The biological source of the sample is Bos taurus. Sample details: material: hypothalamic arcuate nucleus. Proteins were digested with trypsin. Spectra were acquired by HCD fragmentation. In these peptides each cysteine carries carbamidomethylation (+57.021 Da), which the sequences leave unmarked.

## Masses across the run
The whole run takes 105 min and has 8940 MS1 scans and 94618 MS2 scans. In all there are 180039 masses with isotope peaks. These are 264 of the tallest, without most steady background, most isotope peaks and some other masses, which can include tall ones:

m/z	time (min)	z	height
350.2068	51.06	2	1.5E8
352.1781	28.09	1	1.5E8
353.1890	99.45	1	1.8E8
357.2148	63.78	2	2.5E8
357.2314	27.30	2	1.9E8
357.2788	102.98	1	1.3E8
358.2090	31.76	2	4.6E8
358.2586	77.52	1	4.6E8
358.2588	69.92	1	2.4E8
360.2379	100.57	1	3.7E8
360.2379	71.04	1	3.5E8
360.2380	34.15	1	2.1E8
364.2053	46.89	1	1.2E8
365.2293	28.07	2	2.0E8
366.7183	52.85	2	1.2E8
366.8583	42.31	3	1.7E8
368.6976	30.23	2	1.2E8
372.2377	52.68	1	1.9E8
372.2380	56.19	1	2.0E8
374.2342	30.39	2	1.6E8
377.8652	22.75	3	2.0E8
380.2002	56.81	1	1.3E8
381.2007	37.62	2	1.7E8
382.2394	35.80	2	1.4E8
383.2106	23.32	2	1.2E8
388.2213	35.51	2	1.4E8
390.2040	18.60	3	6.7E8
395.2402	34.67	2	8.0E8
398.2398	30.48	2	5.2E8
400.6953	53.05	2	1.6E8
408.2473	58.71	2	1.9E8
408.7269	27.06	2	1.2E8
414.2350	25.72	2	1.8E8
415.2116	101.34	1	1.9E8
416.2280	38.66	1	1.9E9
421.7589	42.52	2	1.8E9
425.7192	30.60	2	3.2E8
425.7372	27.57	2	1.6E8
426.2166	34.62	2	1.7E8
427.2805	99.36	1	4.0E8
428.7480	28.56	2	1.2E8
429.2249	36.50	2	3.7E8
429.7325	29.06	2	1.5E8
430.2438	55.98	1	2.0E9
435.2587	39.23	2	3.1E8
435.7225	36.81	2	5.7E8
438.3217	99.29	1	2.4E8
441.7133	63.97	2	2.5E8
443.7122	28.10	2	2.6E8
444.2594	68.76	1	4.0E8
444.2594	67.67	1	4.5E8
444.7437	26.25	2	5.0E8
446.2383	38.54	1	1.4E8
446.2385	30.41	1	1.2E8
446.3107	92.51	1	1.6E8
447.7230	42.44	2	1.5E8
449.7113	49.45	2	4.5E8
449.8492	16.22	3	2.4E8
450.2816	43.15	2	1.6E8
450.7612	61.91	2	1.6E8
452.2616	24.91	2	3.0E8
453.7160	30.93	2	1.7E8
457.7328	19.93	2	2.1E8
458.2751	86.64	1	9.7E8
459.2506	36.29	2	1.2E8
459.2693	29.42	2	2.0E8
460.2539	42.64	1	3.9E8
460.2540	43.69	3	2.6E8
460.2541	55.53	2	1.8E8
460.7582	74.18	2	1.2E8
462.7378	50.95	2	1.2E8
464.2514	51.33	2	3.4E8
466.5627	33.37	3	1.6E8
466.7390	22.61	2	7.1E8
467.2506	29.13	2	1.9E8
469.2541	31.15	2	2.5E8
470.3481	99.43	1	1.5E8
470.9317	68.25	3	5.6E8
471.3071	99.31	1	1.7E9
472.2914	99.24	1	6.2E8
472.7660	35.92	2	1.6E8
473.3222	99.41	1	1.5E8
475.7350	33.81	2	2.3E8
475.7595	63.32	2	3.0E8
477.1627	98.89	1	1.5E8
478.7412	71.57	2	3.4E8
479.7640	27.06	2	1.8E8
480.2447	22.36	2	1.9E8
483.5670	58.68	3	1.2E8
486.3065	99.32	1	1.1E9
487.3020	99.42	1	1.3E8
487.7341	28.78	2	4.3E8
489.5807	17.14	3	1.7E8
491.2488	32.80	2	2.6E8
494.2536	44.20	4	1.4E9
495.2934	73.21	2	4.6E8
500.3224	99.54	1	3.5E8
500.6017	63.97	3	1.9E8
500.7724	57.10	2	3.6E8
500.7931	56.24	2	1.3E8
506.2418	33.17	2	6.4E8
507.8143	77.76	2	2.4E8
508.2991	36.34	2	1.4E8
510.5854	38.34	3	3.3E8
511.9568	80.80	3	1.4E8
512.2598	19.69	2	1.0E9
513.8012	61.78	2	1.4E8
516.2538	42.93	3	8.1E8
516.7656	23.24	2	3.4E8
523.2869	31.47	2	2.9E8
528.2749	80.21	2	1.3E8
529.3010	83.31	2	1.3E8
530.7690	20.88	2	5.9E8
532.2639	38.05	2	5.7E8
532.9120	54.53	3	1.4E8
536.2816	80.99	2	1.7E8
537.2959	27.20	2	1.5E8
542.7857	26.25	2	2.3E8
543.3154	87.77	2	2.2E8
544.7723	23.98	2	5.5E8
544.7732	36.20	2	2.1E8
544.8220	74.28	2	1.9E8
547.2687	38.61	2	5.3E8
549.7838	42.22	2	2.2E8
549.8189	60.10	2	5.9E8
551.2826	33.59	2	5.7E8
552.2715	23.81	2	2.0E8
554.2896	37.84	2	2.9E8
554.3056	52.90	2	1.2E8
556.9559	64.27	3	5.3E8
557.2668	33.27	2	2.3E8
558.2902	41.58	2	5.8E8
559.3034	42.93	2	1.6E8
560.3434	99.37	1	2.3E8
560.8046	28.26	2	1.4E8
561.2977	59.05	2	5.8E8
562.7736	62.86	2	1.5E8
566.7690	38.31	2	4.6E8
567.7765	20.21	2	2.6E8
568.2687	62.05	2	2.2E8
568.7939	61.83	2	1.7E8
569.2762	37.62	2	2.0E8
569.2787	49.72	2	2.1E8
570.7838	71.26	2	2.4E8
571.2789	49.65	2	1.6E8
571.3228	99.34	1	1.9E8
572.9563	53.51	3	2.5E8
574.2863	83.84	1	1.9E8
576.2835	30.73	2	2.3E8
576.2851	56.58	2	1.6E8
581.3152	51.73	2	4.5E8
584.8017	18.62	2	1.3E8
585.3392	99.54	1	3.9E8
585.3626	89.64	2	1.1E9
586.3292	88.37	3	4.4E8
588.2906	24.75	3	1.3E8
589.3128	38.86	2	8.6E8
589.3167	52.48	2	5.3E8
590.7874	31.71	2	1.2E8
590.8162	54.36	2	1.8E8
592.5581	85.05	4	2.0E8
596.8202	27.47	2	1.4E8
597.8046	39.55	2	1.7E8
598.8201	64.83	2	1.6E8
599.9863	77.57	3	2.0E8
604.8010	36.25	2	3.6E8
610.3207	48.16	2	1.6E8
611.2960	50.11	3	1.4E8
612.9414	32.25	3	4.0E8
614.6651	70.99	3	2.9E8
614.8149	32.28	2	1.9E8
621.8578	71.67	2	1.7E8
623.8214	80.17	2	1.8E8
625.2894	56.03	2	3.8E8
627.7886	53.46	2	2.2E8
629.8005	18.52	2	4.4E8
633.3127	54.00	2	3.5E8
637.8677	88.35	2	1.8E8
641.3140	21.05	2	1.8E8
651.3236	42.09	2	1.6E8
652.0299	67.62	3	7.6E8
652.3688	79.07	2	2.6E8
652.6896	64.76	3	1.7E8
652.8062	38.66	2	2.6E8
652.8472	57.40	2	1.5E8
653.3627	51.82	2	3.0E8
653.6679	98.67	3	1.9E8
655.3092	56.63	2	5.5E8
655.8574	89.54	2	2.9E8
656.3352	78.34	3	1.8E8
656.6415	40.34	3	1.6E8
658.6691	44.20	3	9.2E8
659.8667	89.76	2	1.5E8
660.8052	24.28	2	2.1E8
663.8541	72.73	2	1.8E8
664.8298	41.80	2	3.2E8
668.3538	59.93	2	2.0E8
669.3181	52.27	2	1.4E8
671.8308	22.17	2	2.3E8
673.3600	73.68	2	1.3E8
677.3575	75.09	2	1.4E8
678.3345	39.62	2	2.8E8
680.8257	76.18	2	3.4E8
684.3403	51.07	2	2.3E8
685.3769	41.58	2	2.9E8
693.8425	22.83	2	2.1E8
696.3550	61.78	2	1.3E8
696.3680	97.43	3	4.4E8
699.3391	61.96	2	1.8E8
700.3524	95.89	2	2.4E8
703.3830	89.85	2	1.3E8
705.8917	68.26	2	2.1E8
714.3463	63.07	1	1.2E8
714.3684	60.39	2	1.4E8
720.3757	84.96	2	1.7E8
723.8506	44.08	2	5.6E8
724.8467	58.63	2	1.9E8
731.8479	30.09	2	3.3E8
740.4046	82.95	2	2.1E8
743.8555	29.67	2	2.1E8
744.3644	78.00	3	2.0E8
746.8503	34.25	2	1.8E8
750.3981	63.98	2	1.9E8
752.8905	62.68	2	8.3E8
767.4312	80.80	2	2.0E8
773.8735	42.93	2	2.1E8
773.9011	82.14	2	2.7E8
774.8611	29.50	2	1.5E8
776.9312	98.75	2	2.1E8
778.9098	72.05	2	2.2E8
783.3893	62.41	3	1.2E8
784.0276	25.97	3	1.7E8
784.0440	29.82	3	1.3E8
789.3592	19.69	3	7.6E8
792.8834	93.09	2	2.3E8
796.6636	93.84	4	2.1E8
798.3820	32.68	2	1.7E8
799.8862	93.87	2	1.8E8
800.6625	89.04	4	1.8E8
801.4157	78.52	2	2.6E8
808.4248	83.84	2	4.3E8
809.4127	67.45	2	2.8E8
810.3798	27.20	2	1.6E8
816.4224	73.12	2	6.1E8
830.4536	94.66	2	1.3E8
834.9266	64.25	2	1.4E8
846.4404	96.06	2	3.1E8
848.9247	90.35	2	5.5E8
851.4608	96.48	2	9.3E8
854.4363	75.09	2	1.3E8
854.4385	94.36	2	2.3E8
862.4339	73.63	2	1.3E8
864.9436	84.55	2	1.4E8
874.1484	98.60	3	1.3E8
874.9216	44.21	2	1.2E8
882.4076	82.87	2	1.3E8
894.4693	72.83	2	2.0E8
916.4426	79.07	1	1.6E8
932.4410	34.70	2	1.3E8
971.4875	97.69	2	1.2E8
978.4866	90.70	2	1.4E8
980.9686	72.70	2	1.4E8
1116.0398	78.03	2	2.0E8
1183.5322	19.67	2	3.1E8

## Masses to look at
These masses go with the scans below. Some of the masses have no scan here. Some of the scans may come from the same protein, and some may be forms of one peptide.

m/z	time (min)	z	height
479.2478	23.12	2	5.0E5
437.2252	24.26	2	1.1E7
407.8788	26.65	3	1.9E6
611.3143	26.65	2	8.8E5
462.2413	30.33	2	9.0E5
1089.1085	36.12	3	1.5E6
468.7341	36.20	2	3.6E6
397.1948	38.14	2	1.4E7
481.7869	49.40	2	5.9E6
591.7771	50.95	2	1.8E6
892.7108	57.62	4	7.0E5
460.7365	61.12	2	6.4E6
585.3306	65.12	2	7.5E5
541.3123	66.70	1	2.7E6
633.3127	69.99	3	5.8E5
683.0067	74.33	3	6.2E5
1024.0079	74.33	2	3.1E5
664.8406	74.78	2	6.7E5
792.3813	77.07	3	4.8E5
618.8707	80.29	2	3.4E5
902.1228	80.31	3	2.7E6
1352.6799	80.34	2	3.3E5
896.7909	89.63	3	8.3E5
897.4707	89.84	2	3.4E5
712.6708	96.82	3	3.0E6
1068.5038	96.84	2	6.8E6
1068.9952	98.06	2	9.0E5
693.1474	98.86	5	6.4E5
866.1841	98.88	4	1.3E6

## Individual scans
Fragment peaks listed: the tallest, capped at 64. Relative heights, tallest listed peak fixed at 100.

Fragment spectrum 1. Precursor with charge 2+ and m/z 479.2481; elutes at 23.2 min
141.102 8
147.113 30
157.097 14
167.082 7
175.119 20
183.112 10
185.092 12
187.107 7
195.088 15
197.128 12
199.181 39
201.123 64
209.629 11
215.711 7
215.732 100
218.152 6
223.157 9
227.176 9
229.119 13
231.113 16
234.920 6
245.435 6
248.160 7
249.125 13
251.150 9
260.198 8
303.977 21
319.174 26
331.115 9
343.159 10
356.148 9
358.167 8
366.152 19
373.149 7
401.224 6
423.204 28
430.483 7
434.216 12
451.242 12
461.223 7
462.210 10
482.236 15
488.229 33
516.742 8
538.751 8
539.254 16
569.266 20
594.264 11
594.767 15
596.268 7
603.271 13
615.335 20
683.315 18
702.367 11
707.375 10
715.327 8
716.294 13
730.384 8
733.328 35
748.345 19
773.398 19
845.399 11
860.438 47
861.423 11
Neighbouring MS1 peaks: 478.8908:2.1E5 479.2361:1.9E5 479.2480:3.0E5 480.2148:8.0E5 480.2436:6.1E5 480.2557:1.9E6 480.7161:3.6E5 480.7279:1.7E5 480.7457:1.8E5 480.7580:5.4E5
Peaks accounted for:
147.113	y1 +K
260.198	y2 +I
615.335	y5 +PEE
702.367	y6 +S
773.398	y7 +A
860.438	y8 +S
185.092	b2 +PS
343.159	b4 +AS
167.082	b2-H2O
157.097	a2
Assignment: PSASPEEIK
ID confidence: 99%
Source protein: DnaJ heat shock protein family (Hsp40) member A4 (DNAJA4, F1N6Q0)

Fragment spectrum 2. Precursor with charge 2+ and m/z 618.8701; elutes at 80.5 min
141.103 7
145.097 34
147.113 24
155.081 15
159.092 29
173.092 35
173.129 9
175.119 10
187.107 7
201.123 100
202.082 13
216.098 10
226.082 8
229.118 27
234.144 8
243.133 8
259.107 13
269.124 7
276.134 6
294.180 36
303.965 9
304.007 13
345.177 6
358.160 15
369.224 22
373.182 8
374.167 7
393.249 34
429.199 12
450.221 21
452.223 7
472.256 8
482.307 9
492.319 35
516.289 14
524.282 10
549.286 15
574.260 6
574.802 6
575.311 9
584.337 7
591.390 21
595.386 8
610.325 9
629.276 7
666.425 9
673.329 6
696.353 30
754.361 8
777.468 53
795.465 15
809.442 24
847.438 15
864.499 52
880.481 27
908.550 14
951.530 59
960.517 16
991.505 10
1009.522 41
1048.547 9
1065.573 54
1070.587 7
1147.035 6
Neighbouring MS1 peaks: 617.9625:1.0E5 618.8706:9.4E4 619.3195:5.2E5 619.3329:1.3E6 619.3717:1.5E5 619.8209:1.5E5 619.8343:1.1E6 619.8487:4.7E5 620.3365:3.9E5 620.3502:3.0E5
Peaks accounted for:
175.119	y1 +R
369.224	y3 +PP
482.307	y4 +L
595.386	y5 +L
666.425	y6 +A
795.465	y7 +E
908.550	y8 +L
201.123	b2 +LS
777.468	y7-H2O
173.129	a2
Assignment: LSQLEALLPPR
ID confidence: 99%
Source protein: DnaJ heat shock protein family (Hsp40) member A4 (DNAJA4, F1N6Q0)
Probable second peptide in the scan: ATNSSWVVVFK (2+, m/z 619.33): y1 147.113, b2 173.092, y2 294.180, b4 374.167, y3 393.249, y4 492.319, y7 864.499, y8 951.530, y9 1065.573

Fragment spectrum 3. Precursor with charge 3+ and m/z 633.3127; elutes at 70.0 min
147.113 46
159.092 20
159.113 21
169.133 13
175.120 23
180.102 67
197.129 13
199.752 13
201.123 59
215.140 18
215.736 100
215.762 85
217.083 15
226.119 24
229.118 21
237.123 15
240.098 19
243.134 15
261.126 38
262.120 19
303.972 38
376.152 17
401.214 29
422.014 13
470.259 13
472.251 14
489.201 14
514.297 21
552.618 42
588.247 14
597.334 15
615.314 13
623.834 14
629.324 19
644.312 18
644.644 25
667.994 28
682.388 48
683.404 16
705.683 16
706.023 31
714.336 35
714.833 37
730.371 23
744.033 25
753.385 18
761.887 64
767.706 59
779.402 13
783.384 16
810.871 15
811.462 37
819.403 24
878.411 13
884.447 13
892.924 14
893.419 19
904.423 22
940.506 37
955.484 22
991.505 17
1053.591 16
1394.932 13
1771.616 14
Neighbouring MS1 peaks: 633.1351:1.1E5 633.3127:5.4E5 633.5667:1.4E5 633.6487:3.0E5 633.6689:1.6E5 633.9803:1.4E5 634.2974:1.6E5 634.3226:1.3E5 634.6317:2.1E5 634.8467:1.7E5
Peaks accounted for:
147.113	y1 +K
597.334	y5
811.462	y7 +TL
940.506	y8 +E
1053.591	y9 +L
761.887	y13^2
819.403	y14^2 +D
892.924	y15^2 +M(ox)
261.126	b2 +IM(ox)
376.152	b3 +D
197.129	b2-CH4SO
893.419	y15^2+i
Assignment: IM(ox)DPDEQLETLHEALK
ID confidence: 99%
Source protein: N-chimaerin (CHN1, Q17QN0)

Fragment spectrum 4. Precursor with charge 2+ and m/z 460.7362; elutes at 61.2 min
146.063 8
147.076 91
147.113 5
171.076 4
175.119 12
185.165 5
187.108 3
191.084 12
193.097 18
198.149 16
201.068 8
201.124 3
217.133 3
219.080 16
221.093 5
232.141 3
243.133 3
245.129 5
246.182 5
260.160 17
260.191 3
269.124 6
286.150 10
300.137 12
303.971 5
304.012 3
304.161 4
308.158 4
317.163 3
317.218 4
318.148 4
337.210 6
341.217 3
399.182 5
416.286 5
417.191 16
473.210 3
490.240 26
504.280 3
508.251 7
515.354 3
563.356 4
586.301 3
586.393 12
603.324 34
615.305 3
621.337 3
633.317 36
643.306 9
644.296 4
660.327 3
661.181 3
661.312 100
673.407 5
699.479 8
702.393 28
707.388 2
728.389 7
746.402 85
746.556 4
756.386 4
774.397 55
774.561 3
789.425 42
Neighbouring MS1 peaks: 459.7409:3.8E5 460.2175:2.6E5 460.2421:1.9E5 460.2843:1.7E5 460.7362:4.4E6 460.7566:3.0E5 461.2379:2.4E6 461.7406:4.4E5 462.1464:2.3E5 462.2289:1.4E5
Peaks accounted for:
175.119	y1 +R
304.161	y2 +E
490.240	y3 +W
603.324	y4 +I
702.393	y5 +V
789.425	y6 +S
219.080	b2 +MS
318.148	b3 +V
286.150	y2-H2O
473.210	y3-NH3
586.301	y4-NH3
201.068	b2-H2O
300.137	b3-H2O
191.084	a2
Assignment: MSVIWER
ID confidence: 85%
Alternative assignments: ERMPFIQ (10%)
Another sequence also explains some of the peaks.
Source protein: Dihydropyrimidinase-related protein 5 (DPYSL5, A8E641)
Probable second peptide in the scan: GYLAVAVVK (2+, m/z 460.28): y1 147.113, b2 221.093, y2 246.182, y4 416.286, b5 504.280, y5 515.354, y6 586.393, y7 699.479

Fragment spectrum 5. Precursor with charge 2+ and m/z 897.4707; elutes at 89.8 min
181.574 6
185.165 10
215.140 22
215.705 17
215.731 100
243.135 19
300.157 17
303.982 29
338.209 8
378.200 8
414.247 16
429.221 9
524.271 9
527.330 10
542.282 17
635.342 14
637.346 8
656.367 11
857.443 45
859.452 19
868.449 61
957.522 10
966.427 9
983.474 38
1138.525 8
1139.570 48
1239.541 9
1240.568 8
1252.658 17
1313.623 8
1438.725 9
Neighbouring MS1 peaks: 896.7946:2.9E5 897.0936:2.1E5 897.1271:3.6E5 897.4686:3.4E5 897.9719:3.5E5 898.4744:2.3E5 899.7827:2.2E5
Peaks accounted for:
414.247	y4
527.330	y5 +L
656.367	y6 +E
868.449	y8 +PD
983.474	y9 +D
1139.570	y11 +GV
1252.658	y12 +L
1438.725	y14 +GE
243.135	b2 +EL
542.282	b5 +LGE
338.209	b3-H2O
524.271	b5-H2O
637.346	b6-H2O
215.140	a2
300.157	int(LGE)
Assignment: ELLGELGVDPDELPAAR
ID confidence: 99%
Source protein: Integrin alpha FG-GAP repeat containing 2 (ITFG2, E1B7X1)

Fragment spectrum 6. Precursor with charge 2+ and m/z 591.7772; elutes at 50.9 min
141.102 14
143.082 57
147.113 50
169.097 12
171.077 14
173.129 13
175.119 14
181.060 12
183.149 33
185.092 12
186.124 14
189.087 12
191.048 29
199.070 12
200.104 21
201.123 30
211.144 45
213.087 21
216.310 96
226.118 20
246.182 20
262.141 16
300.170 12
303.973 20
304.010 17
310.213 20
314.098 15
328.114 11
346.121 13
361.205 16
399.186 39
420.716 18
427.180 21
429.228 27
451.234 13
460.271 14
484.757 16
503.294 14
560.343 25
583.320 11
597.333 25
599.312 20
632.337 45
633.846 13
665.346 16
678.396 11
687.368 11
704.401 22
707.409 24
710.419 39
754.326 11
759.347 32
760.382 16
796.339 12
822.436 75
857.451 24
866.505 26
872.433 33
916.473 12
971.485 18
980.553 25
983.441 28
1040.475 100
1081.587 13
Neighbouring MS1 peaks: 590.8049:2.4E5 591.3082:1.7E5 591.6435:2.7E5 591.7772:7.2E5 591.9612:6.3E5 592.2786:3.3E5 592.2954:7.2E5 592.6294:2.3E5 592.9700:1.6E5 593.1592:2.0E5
Peaks accounted for: -
Assignment: unassigned

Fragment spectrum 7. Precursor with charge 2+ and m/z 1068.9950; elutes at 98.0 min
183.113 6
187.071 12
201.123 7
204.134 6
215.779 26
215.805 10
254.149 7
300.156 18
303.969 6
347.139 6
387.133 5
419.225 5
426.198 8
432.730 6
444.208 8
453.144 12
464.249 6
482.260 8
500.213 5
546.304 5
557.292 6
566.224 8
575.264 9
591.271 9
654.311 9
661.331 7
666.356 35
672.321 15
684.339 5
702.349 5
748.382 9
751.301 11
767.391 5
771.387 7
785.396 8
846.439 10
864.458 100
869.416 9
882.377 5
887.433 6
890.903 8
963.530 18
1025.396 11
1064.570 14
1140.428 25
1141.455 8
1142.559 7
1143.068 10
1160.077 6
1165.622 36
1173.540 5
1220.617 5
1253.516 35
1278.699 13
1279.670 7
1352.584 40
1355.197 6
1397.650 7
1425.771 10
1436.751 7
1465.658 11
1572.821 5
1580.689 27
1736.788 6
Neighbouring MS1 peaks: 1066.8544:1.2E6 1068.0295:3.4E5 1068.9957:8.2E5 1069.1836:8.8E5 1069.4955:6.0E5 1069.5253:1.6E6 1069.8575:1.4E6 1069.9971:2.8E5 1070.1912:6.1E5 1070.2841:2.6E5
Peaks accounted for: -
Assignment: unknown

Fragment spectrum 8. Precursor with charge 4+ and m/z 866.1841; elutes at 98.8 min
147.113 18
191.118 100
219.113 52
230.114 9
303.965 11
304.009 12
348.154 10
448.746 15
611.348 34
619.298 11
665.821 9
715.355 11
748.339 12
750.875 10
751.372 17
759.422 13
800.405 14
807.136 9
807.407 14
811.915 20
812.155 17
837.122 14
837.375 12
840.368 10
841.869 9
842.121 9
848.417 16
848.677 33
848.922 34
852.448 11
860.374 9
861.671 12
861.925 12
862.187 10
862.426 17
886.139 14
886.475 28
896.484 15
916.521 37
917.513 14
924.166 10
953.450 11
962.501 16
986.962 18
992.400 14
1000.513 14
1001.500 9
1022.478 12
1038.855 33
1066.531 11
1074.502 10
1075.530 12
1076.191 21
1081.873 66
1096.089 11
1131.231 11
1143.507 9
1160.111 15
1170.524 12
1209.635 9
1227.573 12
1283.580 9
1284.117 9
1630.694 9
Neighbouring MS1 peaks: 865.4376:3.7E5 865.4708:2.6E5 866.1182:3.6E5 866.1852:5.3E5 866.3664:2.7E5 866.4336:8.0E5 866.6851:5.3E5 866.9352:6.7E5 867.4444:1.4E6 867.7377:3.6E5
Peaks accounted for:
147.113	y1 +K
759.422	y6
896.484	y7 +H
448.746	y7^2
916.521	y15^2
611.348	y15^3
1160.111	y20^2
1209.635	y21^2 +V
852.448	y22^3 +H
886.139	y23^3 +T
1000.513	y26^3 +DDI
1038.855	y27^3 +D
1081.873	y28^3 +E
219.113	b2 +AF
348.154	b3 +E
1143.507	b10
1630.694	b15
1170.524	b21^2
191.118	a2
861.671	parent-H2O^4
861.925	parent-NH3^4
886.475	y23^3+i
Assignment: AFEDDDITHVEGSVDPVRDIEIIHEELQLK
ID confidence: 90%
Source protein: Obg-like ATPase 1 (OLA1, Q2HJ33)

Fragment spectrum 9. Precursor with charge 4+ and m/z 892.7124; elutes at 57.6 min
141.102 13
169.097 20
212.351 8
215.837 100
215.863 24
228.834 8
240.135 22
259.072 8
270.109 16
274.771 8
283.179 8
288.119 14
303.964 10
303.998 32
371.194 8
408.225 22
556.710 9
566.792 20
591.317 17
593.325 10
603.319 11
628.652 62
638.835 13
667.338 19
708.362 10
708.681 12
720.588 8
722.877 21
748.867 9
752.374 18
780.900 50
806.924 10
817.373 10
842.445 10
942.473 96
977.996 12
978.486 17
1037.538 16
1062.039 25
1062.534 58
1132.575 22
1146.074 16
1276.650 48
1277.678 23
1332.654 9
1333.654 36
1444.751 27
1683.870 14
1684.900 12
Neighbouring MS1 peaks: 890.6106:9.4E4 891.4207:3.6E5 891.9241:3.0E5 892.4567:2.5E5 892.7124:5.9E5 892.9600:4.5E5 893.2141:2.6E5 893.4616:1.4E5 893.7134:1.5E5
Peaks accounted for:
1132.575	y12
566.792	y12^2
780.900	y16^2
942.473	y19^2 +PPE
628.652	y19^3
977.996	y20^2 +A
1062.039	y22^2 +PA
708.362	y22^3
1146.074	y24^2 +PA
371.194	b4
1037.538	b11
603.319	b13^2 +PA
1276.650	b14 +A
638.835	b14^2
1444.751	b16 +PA
722.877	b16^2
806.924	b18^2 +PA
1683.870	b19 +A
842.445	b19^2
141.102	int(PA-CO)
169.097	int(PA)
240.135	int(PAA)
408.225	int(PAAPA)
1062.534	y22^2+i
Assignment: LGAEGGRPGLEPAAPAPAAPPEPPPHPGPPAPAPGSER picked at isotope +1
ID confidence: 90%
Source protein: non-specific serine/threonine protein kinase (DCLK2, A0A3Q1LRL3)

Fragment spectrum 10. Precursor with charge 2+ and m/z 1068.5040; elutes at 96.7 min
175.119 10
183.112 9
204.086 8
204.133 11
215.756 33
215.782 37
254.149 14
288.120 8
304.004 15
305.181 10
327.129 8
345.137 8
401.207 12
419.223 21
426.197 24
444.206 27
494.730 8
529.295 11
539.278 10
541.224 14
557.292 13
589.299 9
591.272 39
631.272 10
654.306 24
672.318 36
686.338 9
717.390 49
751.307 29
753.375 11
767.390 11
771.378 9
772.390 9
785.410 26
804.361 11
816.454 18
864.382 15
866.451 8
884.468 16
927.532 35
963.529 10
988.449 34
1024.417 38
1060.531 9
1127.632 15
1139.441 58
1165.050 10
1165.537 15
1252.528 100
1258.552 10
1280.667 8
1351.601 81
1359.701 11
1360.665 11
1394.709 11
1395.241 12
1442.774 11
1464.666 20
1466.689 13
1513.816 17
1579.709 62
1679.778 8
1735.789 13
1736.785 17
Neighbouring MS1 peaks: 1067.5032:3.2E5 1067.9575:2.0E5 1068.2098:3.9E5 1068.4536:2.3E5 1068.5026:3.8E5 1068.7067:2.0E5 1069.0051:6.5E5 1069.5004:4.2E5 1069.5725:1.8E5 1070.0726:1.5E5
Peaks accounted for:
204.133	y2 +GK
305.181	y3 +T
419.223	y4 +N
591.272	y6 +GD
751.307	y7 +C
864.382	y8 +L
1024.417	y9 +C
1139.441	y10 +D
1252.528	y11 +L
1351.601	y12 +V
1464.666	y13 +I
1579.709	y14 +D
1735.789	y16 +GV
401.207	b4
557.292	b6 +GV
672.318	b7 +D
785.410	b8 +I
884.468	b9 +V
183.112	b2-H2O
254.149	b3-H2O
539.278	b6-H2O
654.306	b7-H2O
767.390	b8-H2O
866.451	b9-H2O
529.295	a6
288.120	int(SAE)
345.137	int(SAEG)
1736.785	y16+i
Assignment: ISAEGVDIVLDCLCGDNTGK
ID confidence: 99%
Source protein: Vesicle amine transport 1 like (VAT1L, F6RA71)

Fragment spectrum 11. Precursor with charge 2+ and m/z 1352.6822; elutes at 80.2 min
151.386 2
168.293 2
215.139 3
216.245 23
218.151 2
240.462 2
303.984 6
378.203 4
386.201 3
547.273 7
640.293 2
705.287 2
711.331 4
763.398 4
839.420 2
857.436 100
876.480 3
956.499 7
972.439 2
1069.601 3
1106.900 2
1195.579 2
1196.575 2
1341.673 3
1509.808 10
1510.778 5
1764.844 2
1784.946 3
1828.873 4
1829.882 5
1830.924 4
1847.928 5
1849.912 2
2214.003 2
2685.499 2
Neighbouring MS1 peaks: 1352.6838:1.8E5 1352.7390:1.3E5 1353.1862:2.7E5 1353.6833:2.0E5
Peaks accounted for:
218.151	y2 +AK
547.273	y5 +AEE
857.436	y9
956.499	y10 +V
1069.601	y11 +L
1509.808	y16
1828.873	y19 +GM(ox)D
215.139	b2 +TI
378.203	b3 +Y
763.398	b7
876.480	b8 +L
1195.579	b11 +GM(ox)D
1847.928	b18
839.420	y9-H2O
1829.882	b18-H2O
1830.924	b18-NH3
386.201	int(ISGQ)
1196.575	b11+i
Assignment: TIYISGQLGM(ox)DPASGQLVPGGVAEEAK
ID confidence: 90%
Source protein: 2-iminobutanoate/2-iminopropanoate deaminase (RIDA, Q3T114)

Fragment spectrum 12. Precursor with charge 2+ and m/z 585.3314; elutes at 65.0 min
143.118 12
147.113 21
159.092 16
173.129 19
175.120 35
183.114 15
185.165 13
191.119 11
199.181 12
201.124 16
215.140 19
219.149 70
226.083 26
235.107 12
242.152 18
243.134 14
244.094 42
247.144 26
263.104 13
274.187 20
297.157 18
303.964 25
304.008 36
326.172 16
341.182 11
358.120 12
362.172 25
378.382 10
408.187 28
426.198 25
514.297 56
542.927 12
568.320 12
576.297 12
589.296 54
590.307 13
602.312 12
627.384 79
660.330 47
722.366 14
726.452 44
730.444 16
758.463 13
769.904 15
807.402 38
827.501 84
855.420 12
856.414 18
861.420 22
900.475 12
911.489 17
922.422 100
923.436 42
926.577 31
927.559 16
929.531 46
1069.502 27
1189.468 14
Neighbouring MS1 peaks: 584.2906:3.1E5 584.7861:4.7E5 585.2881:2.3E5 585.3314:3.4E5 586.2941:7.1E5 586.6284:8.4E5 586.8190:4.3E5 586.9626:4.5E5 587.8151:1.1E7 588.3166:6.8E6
Peaks accounted for:
175.120	y1 +R
514.297	y4 +PLE
627.384	y5 +L
726.452	y6 +V
827.501	y7 +T
926.577	y8 +V
244.094	b2 +EN
226.083	b2-H2O
426.198	b4-H2O
Assignment: ENVTVLPLER
ID confidence: 99%
Source protein: Dihydropyrimidine dehydrogenase [NADP(+)] (DPYD, Q28007)

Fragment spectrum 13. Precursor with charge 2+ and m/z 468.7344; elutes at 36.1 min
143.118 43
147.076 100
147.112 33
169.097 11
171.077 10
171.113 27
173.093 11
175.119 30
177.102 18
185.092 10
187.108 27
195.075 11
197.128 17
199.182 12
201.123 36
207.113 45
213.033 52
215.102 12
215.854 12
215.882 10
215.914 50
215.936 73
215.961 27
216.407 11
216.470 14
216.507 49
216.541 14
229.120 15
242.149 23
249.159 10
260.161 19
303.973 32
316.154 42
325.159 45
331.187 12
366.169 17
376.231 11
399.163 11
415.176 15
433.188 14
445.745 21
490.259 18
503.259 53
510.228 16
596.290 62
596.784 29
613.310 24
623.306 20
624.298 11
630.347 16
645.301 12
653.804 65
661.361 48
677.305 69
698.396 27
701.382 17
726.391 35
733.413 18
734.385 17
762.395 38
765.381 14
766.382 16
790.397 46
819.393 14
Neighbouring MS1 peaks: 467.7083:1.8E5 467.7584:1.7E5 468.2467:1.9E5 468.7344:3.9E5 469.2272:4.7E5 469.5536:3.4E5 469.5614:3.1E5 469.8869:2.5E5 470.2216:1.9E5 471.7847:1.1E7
Peaks accounted for:
147.076	y1 +Q
260.161	y2 +I
433.188	b3 +ERM(ox)
677.305	b5 +PF
790.397	b6 +I
415.176	b3-H2O
613.310	b5-CH4SO
726.391	b6-CH4SO
762.395	a6
Assignment: ERM(ox)PFIQ
ID confidence: 80%
Source protein: Vesicle amine transport 1 like (VAT1L, F6RA71), if the peptide is right
Probable second peptide in the scan: GLAAITM(ox)DK (2+, m/z 468.25): y1 147.112, b2 171.113, b3 242.149, y4 510.228, y5 623.306, y7 765.381

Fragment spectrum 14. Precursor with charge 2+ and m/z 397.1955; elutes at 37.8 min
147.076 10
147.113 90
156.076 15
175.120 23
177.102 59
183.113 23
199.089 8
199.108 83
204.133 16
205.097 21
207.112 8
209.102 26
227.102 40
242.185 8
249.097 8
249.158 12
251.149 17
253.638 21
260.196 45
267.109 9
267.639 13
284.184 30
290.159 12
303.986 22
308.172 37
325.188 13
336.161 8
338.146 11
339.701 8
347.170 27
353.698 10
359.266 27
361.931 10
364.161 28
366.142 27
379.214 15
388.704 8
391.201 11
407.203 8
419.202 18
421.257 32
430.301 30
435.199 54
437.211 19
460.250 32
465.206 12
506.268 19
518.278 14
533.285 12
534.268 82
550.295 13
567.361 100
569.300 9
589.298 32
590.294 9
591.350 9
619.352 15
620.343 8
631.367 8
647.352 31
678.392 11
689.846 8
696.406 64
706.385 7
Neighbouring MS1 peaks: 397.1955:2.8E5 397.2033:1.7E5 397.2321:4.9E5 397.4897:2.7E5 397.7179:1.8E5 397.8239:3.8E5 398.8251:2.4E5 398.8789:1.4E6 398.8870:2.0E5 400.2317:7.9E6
Peaks accounted for:
175.120	y1 +R
347.170	y3 +GD
460.250	y4 +I
589.298	y5 +E
205.097	b2 +GF
177.102	a2
Assignment: GFEIGDR
ID confidence: 90%
Source protein: Vesicle amine transport 1 like (VAT1L, F6RA71)

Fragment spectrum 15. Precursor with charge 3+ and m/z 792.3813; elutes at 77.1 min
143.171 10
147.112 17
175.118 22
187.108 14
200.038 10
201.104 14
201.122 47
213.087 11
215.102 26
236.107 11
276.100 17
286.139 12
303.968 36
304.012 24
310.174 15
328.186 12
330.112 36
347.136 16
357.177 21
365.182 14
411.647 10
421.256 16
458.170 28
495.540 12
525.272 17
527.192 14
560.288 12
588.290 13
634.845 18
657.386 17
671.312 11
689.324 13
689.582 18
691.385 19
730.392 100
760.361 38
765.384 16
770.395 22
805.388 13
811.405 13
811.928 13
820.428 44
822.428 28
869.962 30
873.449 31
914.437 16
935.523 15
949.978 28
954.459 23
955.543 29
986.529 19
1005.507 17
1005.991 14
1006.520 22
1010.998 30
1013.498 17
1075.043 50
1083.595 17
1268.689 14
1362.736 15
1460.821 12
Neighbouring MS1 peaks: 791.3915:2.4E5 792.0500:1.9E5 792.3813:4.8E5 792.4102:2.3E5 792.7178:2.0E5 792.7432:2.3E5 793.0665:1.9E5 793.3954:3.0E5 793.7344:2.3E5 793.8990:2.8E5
Peaks accounted for:
175.118	y1 +R
421.256	y3 +FV
657.386	y5 +HV
955.543	y8 +GLQ
1083.595	y9 +Q
1268.689	y11 +NA
634.845	y11^2
691.385	y12^2 +L
820.428	y14^2 +EE
869.962	y15^2 +V
949.978	y16^2 +C
330.112	b3-H2O
458.170	b4-H2O
347.136	int(AM(ox)Q)
357.177	int(ELN)
Assignment: EAM(ox)QCVEELNAQGLQHVFVR picked at isotope +1
ID confidence: 99%
Source protein: Eukaryotic translation initiation factor 4 gamma 3 (EIF4G3, A0A3Q1M1I5)

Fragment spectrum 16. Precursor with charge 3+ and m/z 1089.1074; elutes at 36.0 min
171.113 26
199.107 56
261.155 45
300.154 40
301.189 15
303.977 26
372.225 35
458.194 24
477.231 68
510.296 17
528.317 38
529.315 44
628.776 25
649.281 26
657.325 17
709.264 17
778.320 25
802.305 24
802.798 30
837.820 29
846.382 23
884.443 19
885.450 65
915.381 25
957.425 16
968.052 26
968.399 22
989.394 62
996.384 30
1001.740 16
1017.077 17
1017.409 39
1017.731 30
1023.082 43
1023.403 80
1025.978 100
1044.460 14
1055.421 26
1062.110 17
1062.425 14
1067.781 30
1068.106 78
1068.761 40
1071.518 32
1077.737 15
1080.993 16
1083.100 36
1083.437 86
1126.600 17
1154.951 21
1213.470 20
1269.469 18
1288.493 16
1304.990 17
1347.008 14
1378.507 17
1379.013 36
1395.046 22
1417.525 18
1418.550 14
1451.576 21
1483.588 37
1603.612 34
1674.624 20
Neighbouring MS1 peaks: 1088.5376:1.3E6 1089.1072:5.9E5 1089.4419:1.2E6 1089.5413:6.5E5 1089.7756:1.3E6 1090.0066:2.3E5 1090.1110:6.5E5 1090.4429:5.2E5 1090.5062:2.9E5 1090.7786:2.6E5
Peaks accounted for:
261.155	y2 +NK
477.231	y4 +SE
649.281	y6 +GD
778.320	y7 +E
915.381	y8 +H
458.194	y8^2
1288.493	y11 +EED
1417.525	y12 +E
709.264	y12^2
1603.612	y14 +GE
802.305	y14^2
1674.624	y15 +A
837.820	y15^2
996.384	y18^2 +TSE
1154.951	y21^2 +STE
1269.469	y23^2 +ND
1304.990	y24^2 +A
1378.507	y25^2 +M(ox)
1483.588	y27^2 +PL
989.394	y27^3
1055.421	y29^3 +PT
199.107	b2 +TP
300.154	b3 +T
510.296	b5 +PL
657.325	b6 +M(ox)
957.425	b9 +AND
1044.460	b10 +S
1395.046	b26^2
1451.576	y27-CH4SO^2
171.113	a2
1083.100	parent-H2O^3
1083.437	parent-NH3^3
1379.013	y25^2+i
Assignment: TPTPLM(ox)ANDSTETSEAGEEEEDHEGDSENK
ID confidence: 99%
Source protein: Vesicle amine transport 1 like (VAT1L, F6RA71)

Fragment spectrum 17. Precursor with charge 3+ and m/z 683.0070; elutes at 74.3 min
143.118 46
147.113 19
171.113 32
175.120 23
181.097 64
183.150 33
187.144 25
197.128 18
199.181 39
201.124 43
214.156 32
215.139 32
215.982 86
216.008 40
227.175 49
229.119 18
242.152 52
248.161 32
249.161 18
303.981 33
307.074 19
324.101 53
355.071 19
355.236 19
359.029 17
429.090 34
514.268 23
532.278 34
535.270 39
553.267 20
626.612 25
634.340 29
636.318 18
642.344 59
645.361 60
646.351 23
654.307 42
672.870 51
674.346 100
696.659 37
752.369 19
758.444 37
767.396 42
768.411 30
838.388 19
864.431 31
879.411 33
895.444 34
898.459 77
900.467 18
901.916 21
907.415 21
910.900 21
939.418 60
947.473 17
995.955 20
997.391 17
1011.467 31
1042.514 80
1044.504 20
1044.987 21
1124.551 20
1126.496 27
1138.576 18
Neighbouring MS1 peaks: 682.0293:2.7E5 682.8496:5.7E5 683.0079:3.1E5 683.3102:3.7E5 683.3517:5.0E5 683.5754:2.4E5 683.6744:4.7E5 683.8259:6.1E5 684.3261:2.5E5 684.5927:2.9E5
Peaks accounted for:
147.113	y1 +K
248.161	y2 +T
535.270	y5 +TGE
634.340	y6 +V
1126.496	y11
532.278	b5
645.361	b6 +I
758.444	b7 +L
514.268	b5-H2O
183.150	a2
Assignment: PLGTYILYGSSNM(ox)VTGETK
ID confidence: 90%
Source protein: Vesicle amine transport 1 like (VAT1L, F6RA71)

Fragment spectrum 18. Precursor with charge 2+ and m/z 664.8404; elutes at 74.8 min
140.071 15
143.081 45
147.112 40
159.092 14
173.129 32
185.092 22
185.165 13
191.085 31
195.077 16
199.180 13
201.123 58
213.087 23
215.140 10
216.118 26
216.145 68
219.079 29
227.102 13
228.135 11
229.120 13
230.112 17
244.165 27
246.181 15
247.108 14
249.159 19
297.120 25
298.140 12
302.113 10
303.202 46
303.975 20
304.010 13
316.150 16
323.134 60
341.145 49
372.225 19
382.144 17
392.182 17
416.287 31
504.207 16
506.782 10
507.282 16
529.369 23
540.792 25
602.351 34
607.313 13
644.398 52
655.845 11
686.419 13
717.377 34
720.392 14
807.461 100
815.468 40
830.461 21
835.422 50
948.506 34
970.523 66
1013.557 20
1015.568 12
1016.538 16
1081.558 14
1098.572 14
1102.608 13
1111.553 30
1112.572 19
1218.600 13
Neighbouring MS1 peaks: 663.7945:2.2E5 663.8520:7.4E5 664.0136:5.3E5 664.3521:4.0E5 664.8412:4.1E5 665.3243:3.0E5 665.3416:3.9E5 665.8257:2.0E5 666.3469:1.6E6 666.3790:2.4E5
Peaks accounted for:
147.112	y1 +K
246.181	y2 +V
303.202	y3 +G
416.287	y4 +L
529.369	y5 +I
644.398	y6 +D
807.461	y7 +Y
970.523	y8 +Y
1098.572	y9 +Q
1081.558	y9-NH3
540.792	y9-H2O^2
213.087	b2-H2O
341.145	b3-H2O
504.207	b4-H2O
392.182	int(YDI)
Assignment: ETQYYDILGVK
ID confidence: 99%
Source protein: DnaJ heat shock protein family (Hsp40) member A4 (DNAJA4, F1N6Q0)

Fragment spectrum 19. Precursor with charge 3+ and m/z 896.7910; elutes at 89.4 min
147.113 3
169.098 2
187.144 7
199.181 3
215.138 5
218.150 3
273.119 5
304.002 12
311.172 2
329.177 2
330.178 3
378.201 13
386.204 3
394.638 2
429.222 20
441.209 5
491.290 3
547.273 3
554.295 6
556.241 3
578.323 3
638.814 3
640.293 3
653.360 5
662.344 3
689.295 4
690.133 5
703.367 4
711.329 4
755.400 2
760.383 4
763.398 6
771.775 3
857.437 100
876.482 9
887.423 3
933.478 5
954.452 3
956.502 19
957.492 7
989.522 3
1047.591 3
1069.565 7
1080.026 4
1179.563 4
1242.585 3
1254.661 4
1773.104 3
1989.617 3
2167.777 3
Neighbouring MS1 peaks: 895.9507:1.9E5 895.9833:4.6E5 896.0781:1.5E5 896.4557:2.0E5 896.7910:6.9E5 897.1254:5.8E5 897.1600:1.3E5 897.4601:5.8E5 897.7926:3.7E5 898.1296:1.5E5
Relative to scan 11, this peptide measures about 16.00 Da lighter. Recurring here: scan 11's b2, b3, b7, b8, y2, y5, y9 and y10. Shifted by that mass: scan 11's b11 to 1179.563.
Peaks accounted for:
147.113	y1 +K
218.150	y2 +A
547.273	y5 +AEE
703.367	y7 +GV
760.383	y8 +G
857.437	y9 +P
429.222	y9^2
956.502	y10 +V
1254.661	y13 +GQL
755.400	y16^2 +PAS
215.138	b2 +TI
378.201	b3 +Y
491.290	b4 +I
578.323	b5 +S
763.398	b7 +GQ
876.482	b8 +L
1179.563	b11 +GMD
329.177	y3-H2O
662.344	y14-H2O^2
187.144	a2
169.098	int(PA)
273.119	int(SGQ)
311.172	int(VPGG)
386.204	int(ISGQ)
441.209	int(PASGQ)
554.295	int(PASGQL)
Assignment: TIYISGQLGMDPASGQLVPGGVAEEAK
ID confidence: 99%
Source protein: 2-iminobutanoate/2-iminopropanoate deaminase (RIDA, Q3T114)

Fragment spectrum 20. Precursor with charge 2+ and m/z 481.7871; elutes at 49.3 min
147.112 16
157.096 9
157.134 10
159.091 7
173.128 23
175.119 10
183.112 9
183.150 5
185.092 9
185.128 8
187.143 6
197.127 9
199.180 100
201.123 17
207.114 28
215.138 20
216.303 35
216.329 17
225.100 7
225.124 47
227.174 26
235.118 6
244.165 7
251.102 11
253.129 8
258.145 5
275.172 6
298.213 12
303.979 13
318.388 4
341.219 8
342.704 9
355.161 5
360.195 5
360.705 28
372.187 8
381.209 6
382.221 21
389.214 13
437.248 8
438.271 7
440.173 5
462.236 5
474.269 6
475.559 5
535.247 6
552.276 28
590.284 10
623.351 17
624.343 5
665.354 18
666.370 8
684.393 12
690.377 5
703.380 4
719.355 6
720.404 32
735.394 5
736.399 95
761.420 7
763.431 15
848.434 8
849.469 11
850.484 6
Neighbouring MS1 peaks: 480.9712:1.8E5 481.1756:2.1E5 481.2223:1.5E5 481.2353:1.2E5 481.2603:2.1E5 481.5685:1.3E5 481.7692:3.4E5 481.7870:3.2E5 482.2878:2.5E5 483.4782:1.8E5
Peaks accounted for:
147.112	y1 +K
275.172	y2 +Q
389.214	y3 +N
552.276	y4 +Y
665.354	y5 +L
736.399	y6 +A
849.469	y7 +I
227.174	b2 +LI
298.213	b3 +A
258.145	y2-NH3
372.187	y3-NH3
535.247	y4-NH3
360.195	y6-NH3^2
199.180	a2
462.236	int(ALYN)
Assignment: LIALYNQK
ID confidence: 99%
Source protein: Vesicle amine transport 1 like (VAT1L, F6RA71)

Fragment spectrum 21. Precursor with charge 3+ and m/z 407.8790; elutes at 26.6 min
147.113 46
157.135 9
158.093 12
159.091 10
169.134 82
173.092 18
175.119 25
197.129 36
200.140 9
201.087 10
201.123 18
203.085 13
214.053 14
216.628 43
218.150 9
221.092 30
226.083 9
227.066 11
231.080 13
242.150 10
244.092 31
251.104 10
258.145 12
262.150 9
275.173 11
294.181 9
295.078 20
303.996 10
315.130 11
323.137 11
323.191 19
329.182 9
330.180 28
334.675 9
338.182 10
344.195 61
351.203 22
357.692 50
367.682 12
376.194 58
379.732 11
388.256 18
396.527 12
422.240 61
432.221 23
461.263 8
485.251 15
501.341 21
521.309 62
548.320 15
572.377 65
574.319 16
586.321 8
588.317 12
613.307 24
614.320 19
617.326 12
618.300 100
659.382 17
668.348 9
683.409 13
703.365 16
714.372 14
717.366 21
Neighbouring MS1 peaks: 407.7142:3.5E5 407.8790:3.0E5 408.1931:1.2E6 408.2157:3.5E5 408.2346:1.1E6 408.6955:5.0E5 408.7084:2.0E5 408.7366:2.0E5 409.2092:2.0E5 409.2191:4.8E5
Peaks accounted for:
175.119	y1 +R
659.382	y5
379.732	y6^2 +V
461.263	y7^2 +Y
158.093	a2
Assignment: NADYVQEVKR
ID confidence: 90%
Source protein: Vesicle amine transport 1 like (VAT1L, F6RA71)
Probable second peptide in the scan: M(ox)M(ox)VAGFK (2+, m/z 408.19): y1 147.113, y2 294.181, b2 295.078, y3 351.203, y4 422.240, y5 521.309, y6 668.348

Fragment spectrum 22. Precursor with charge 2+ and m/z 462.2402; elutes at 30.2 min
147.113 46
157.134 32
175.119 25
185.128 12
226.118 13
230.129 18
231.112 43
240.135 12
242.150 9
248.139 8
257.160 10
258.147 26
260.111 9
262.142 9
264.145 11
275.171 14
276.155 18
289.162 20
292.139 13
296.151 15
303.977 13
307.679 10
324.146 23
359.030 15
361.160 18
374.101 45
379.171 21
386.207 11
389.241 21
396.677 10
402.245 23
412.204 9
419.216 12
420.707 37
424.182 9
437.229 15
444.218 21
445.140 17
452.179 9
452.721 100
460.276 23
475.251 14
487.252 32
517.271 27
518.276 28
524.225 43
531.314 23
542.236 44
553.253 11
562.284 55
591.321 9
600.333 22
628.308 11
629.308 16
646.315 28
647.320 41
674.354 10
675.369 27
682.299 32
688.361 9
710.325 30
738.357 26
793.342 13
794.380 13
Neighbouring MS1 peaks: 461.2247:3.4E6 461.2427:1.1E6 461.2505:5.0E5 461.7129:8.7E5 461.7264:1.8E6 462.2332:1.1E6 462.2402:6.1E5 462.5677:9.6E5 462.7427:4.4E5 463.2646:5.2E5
Peaks accounted for:
147.113	y1 +K
262.142	y2 +D
487.252	y4 +PQ
600.333	y5 +L
324.146	b2 +HW
437.229	b3 +L
419.216	b3-H2O
296.151	a2
Assignment: HWLPQDK
ID confidence: 80%
Source protein: DnaJ heat shock protein family (Hsp40) member A4 (DNAJA4, F1N6Q0), if the peptide is right

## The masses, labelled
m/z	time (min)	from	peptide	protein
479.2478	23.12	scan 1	PSASPEEIK	DNAJA4
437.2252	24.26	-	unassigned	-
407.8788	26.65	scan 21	NADYVQEVKR	VAT1L
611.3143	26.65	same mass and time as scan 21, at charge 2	NADYVQEVKR	VAT1L
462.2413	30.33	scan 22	HWLPQDK (uncertain)	DNAJA4, if the peptide is right
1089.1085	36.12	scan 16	TPTPLM(ox)ANDSTETSEAGEEEEDHEGDSENK	VAT1L
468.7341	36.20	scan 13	ERM(ox)PFIQ (uncertain)	VAT1L, if the peptide is right
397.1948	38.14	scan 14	GFEIGDR	VAT1L
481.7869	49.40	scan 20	LIALYNQK	VAT1L
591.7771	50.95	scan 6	unassigned	-
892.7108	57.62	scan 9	LGAEGGRPGLEPAAPAPAAPPEPPPHPGPPAPAPGSER picked at isotope +1	DCLK2
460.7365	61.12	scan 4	MSVIWER	DPYSL5
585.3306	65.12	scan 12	ENVTVLPLER	DPYD
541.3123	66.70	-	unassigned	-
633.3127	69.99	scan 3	IM(ox)DPDEQLETLHEALK	CHN1
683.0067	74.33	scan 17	PLGTYILYGSSNM(ox)VTGETK	VAT1L
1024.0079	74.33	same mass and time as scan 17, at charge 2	PLGTYILYGSSNM(ox)VTGETK	VAT1L
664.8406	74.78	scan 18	ETQYYDILGVK	DNAJA4
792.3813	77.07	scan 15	EAM(ox)QCVEELNAQGLQHVFVR picked at isotope +1	EIF4G3
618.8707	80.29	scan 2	LSQLEALLPPR	DNAJA4
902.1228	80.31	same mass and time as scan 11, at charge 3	TIYISGQLGM(ox)DPASGQLVPGGVAEEAK	RIDA
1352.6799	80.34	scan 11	TIYISGQLGM(ox)DPASGQLVPGGVAEEAK	RIDA
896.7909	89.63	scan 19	TIYISGQLGMDPASGQLVPGGVAEEAK	RIDA
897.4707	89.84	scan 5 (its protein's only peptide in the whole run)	ELLGELGVDPDELPAAR	ITFG2 (rests on one peptide)
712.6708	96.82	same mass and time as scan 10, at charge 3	ISAEGVDIVLDCLCGDNTGK	VAT1L
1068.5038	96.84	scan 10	ISAEGVDIVLDCLCGDNTGK	VAT1L
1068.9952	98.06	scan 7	unassigned	-
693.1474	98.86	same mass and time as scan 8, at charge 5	AFEDDDITHVEGSVDPVRDIEIIHEELQLK	OLA1
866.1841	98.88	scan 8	AFEDDDITHVEGSVDPVRDIEIIHEELQLK	OLA1

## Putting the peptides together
- Scans 1, 2 and 18: 3 peptides of DnaJ heat shock protein family (Hsp40) member A4 (DNAJA4, F1N6Q0). These scans cover residues 186-205 and 522-532 of its 579 residues. Scan 22 may belong here too.
- Scans 10, 14, 16, 17, 20 and 21: 6 peptides of Vesicle amine transport 1 like (VAT1L, F6RA71). These scans cover residues 220-226, 333-362, 369-387, 439-446 and 484-513 of its 520 residues. Scan 13 may belong here too.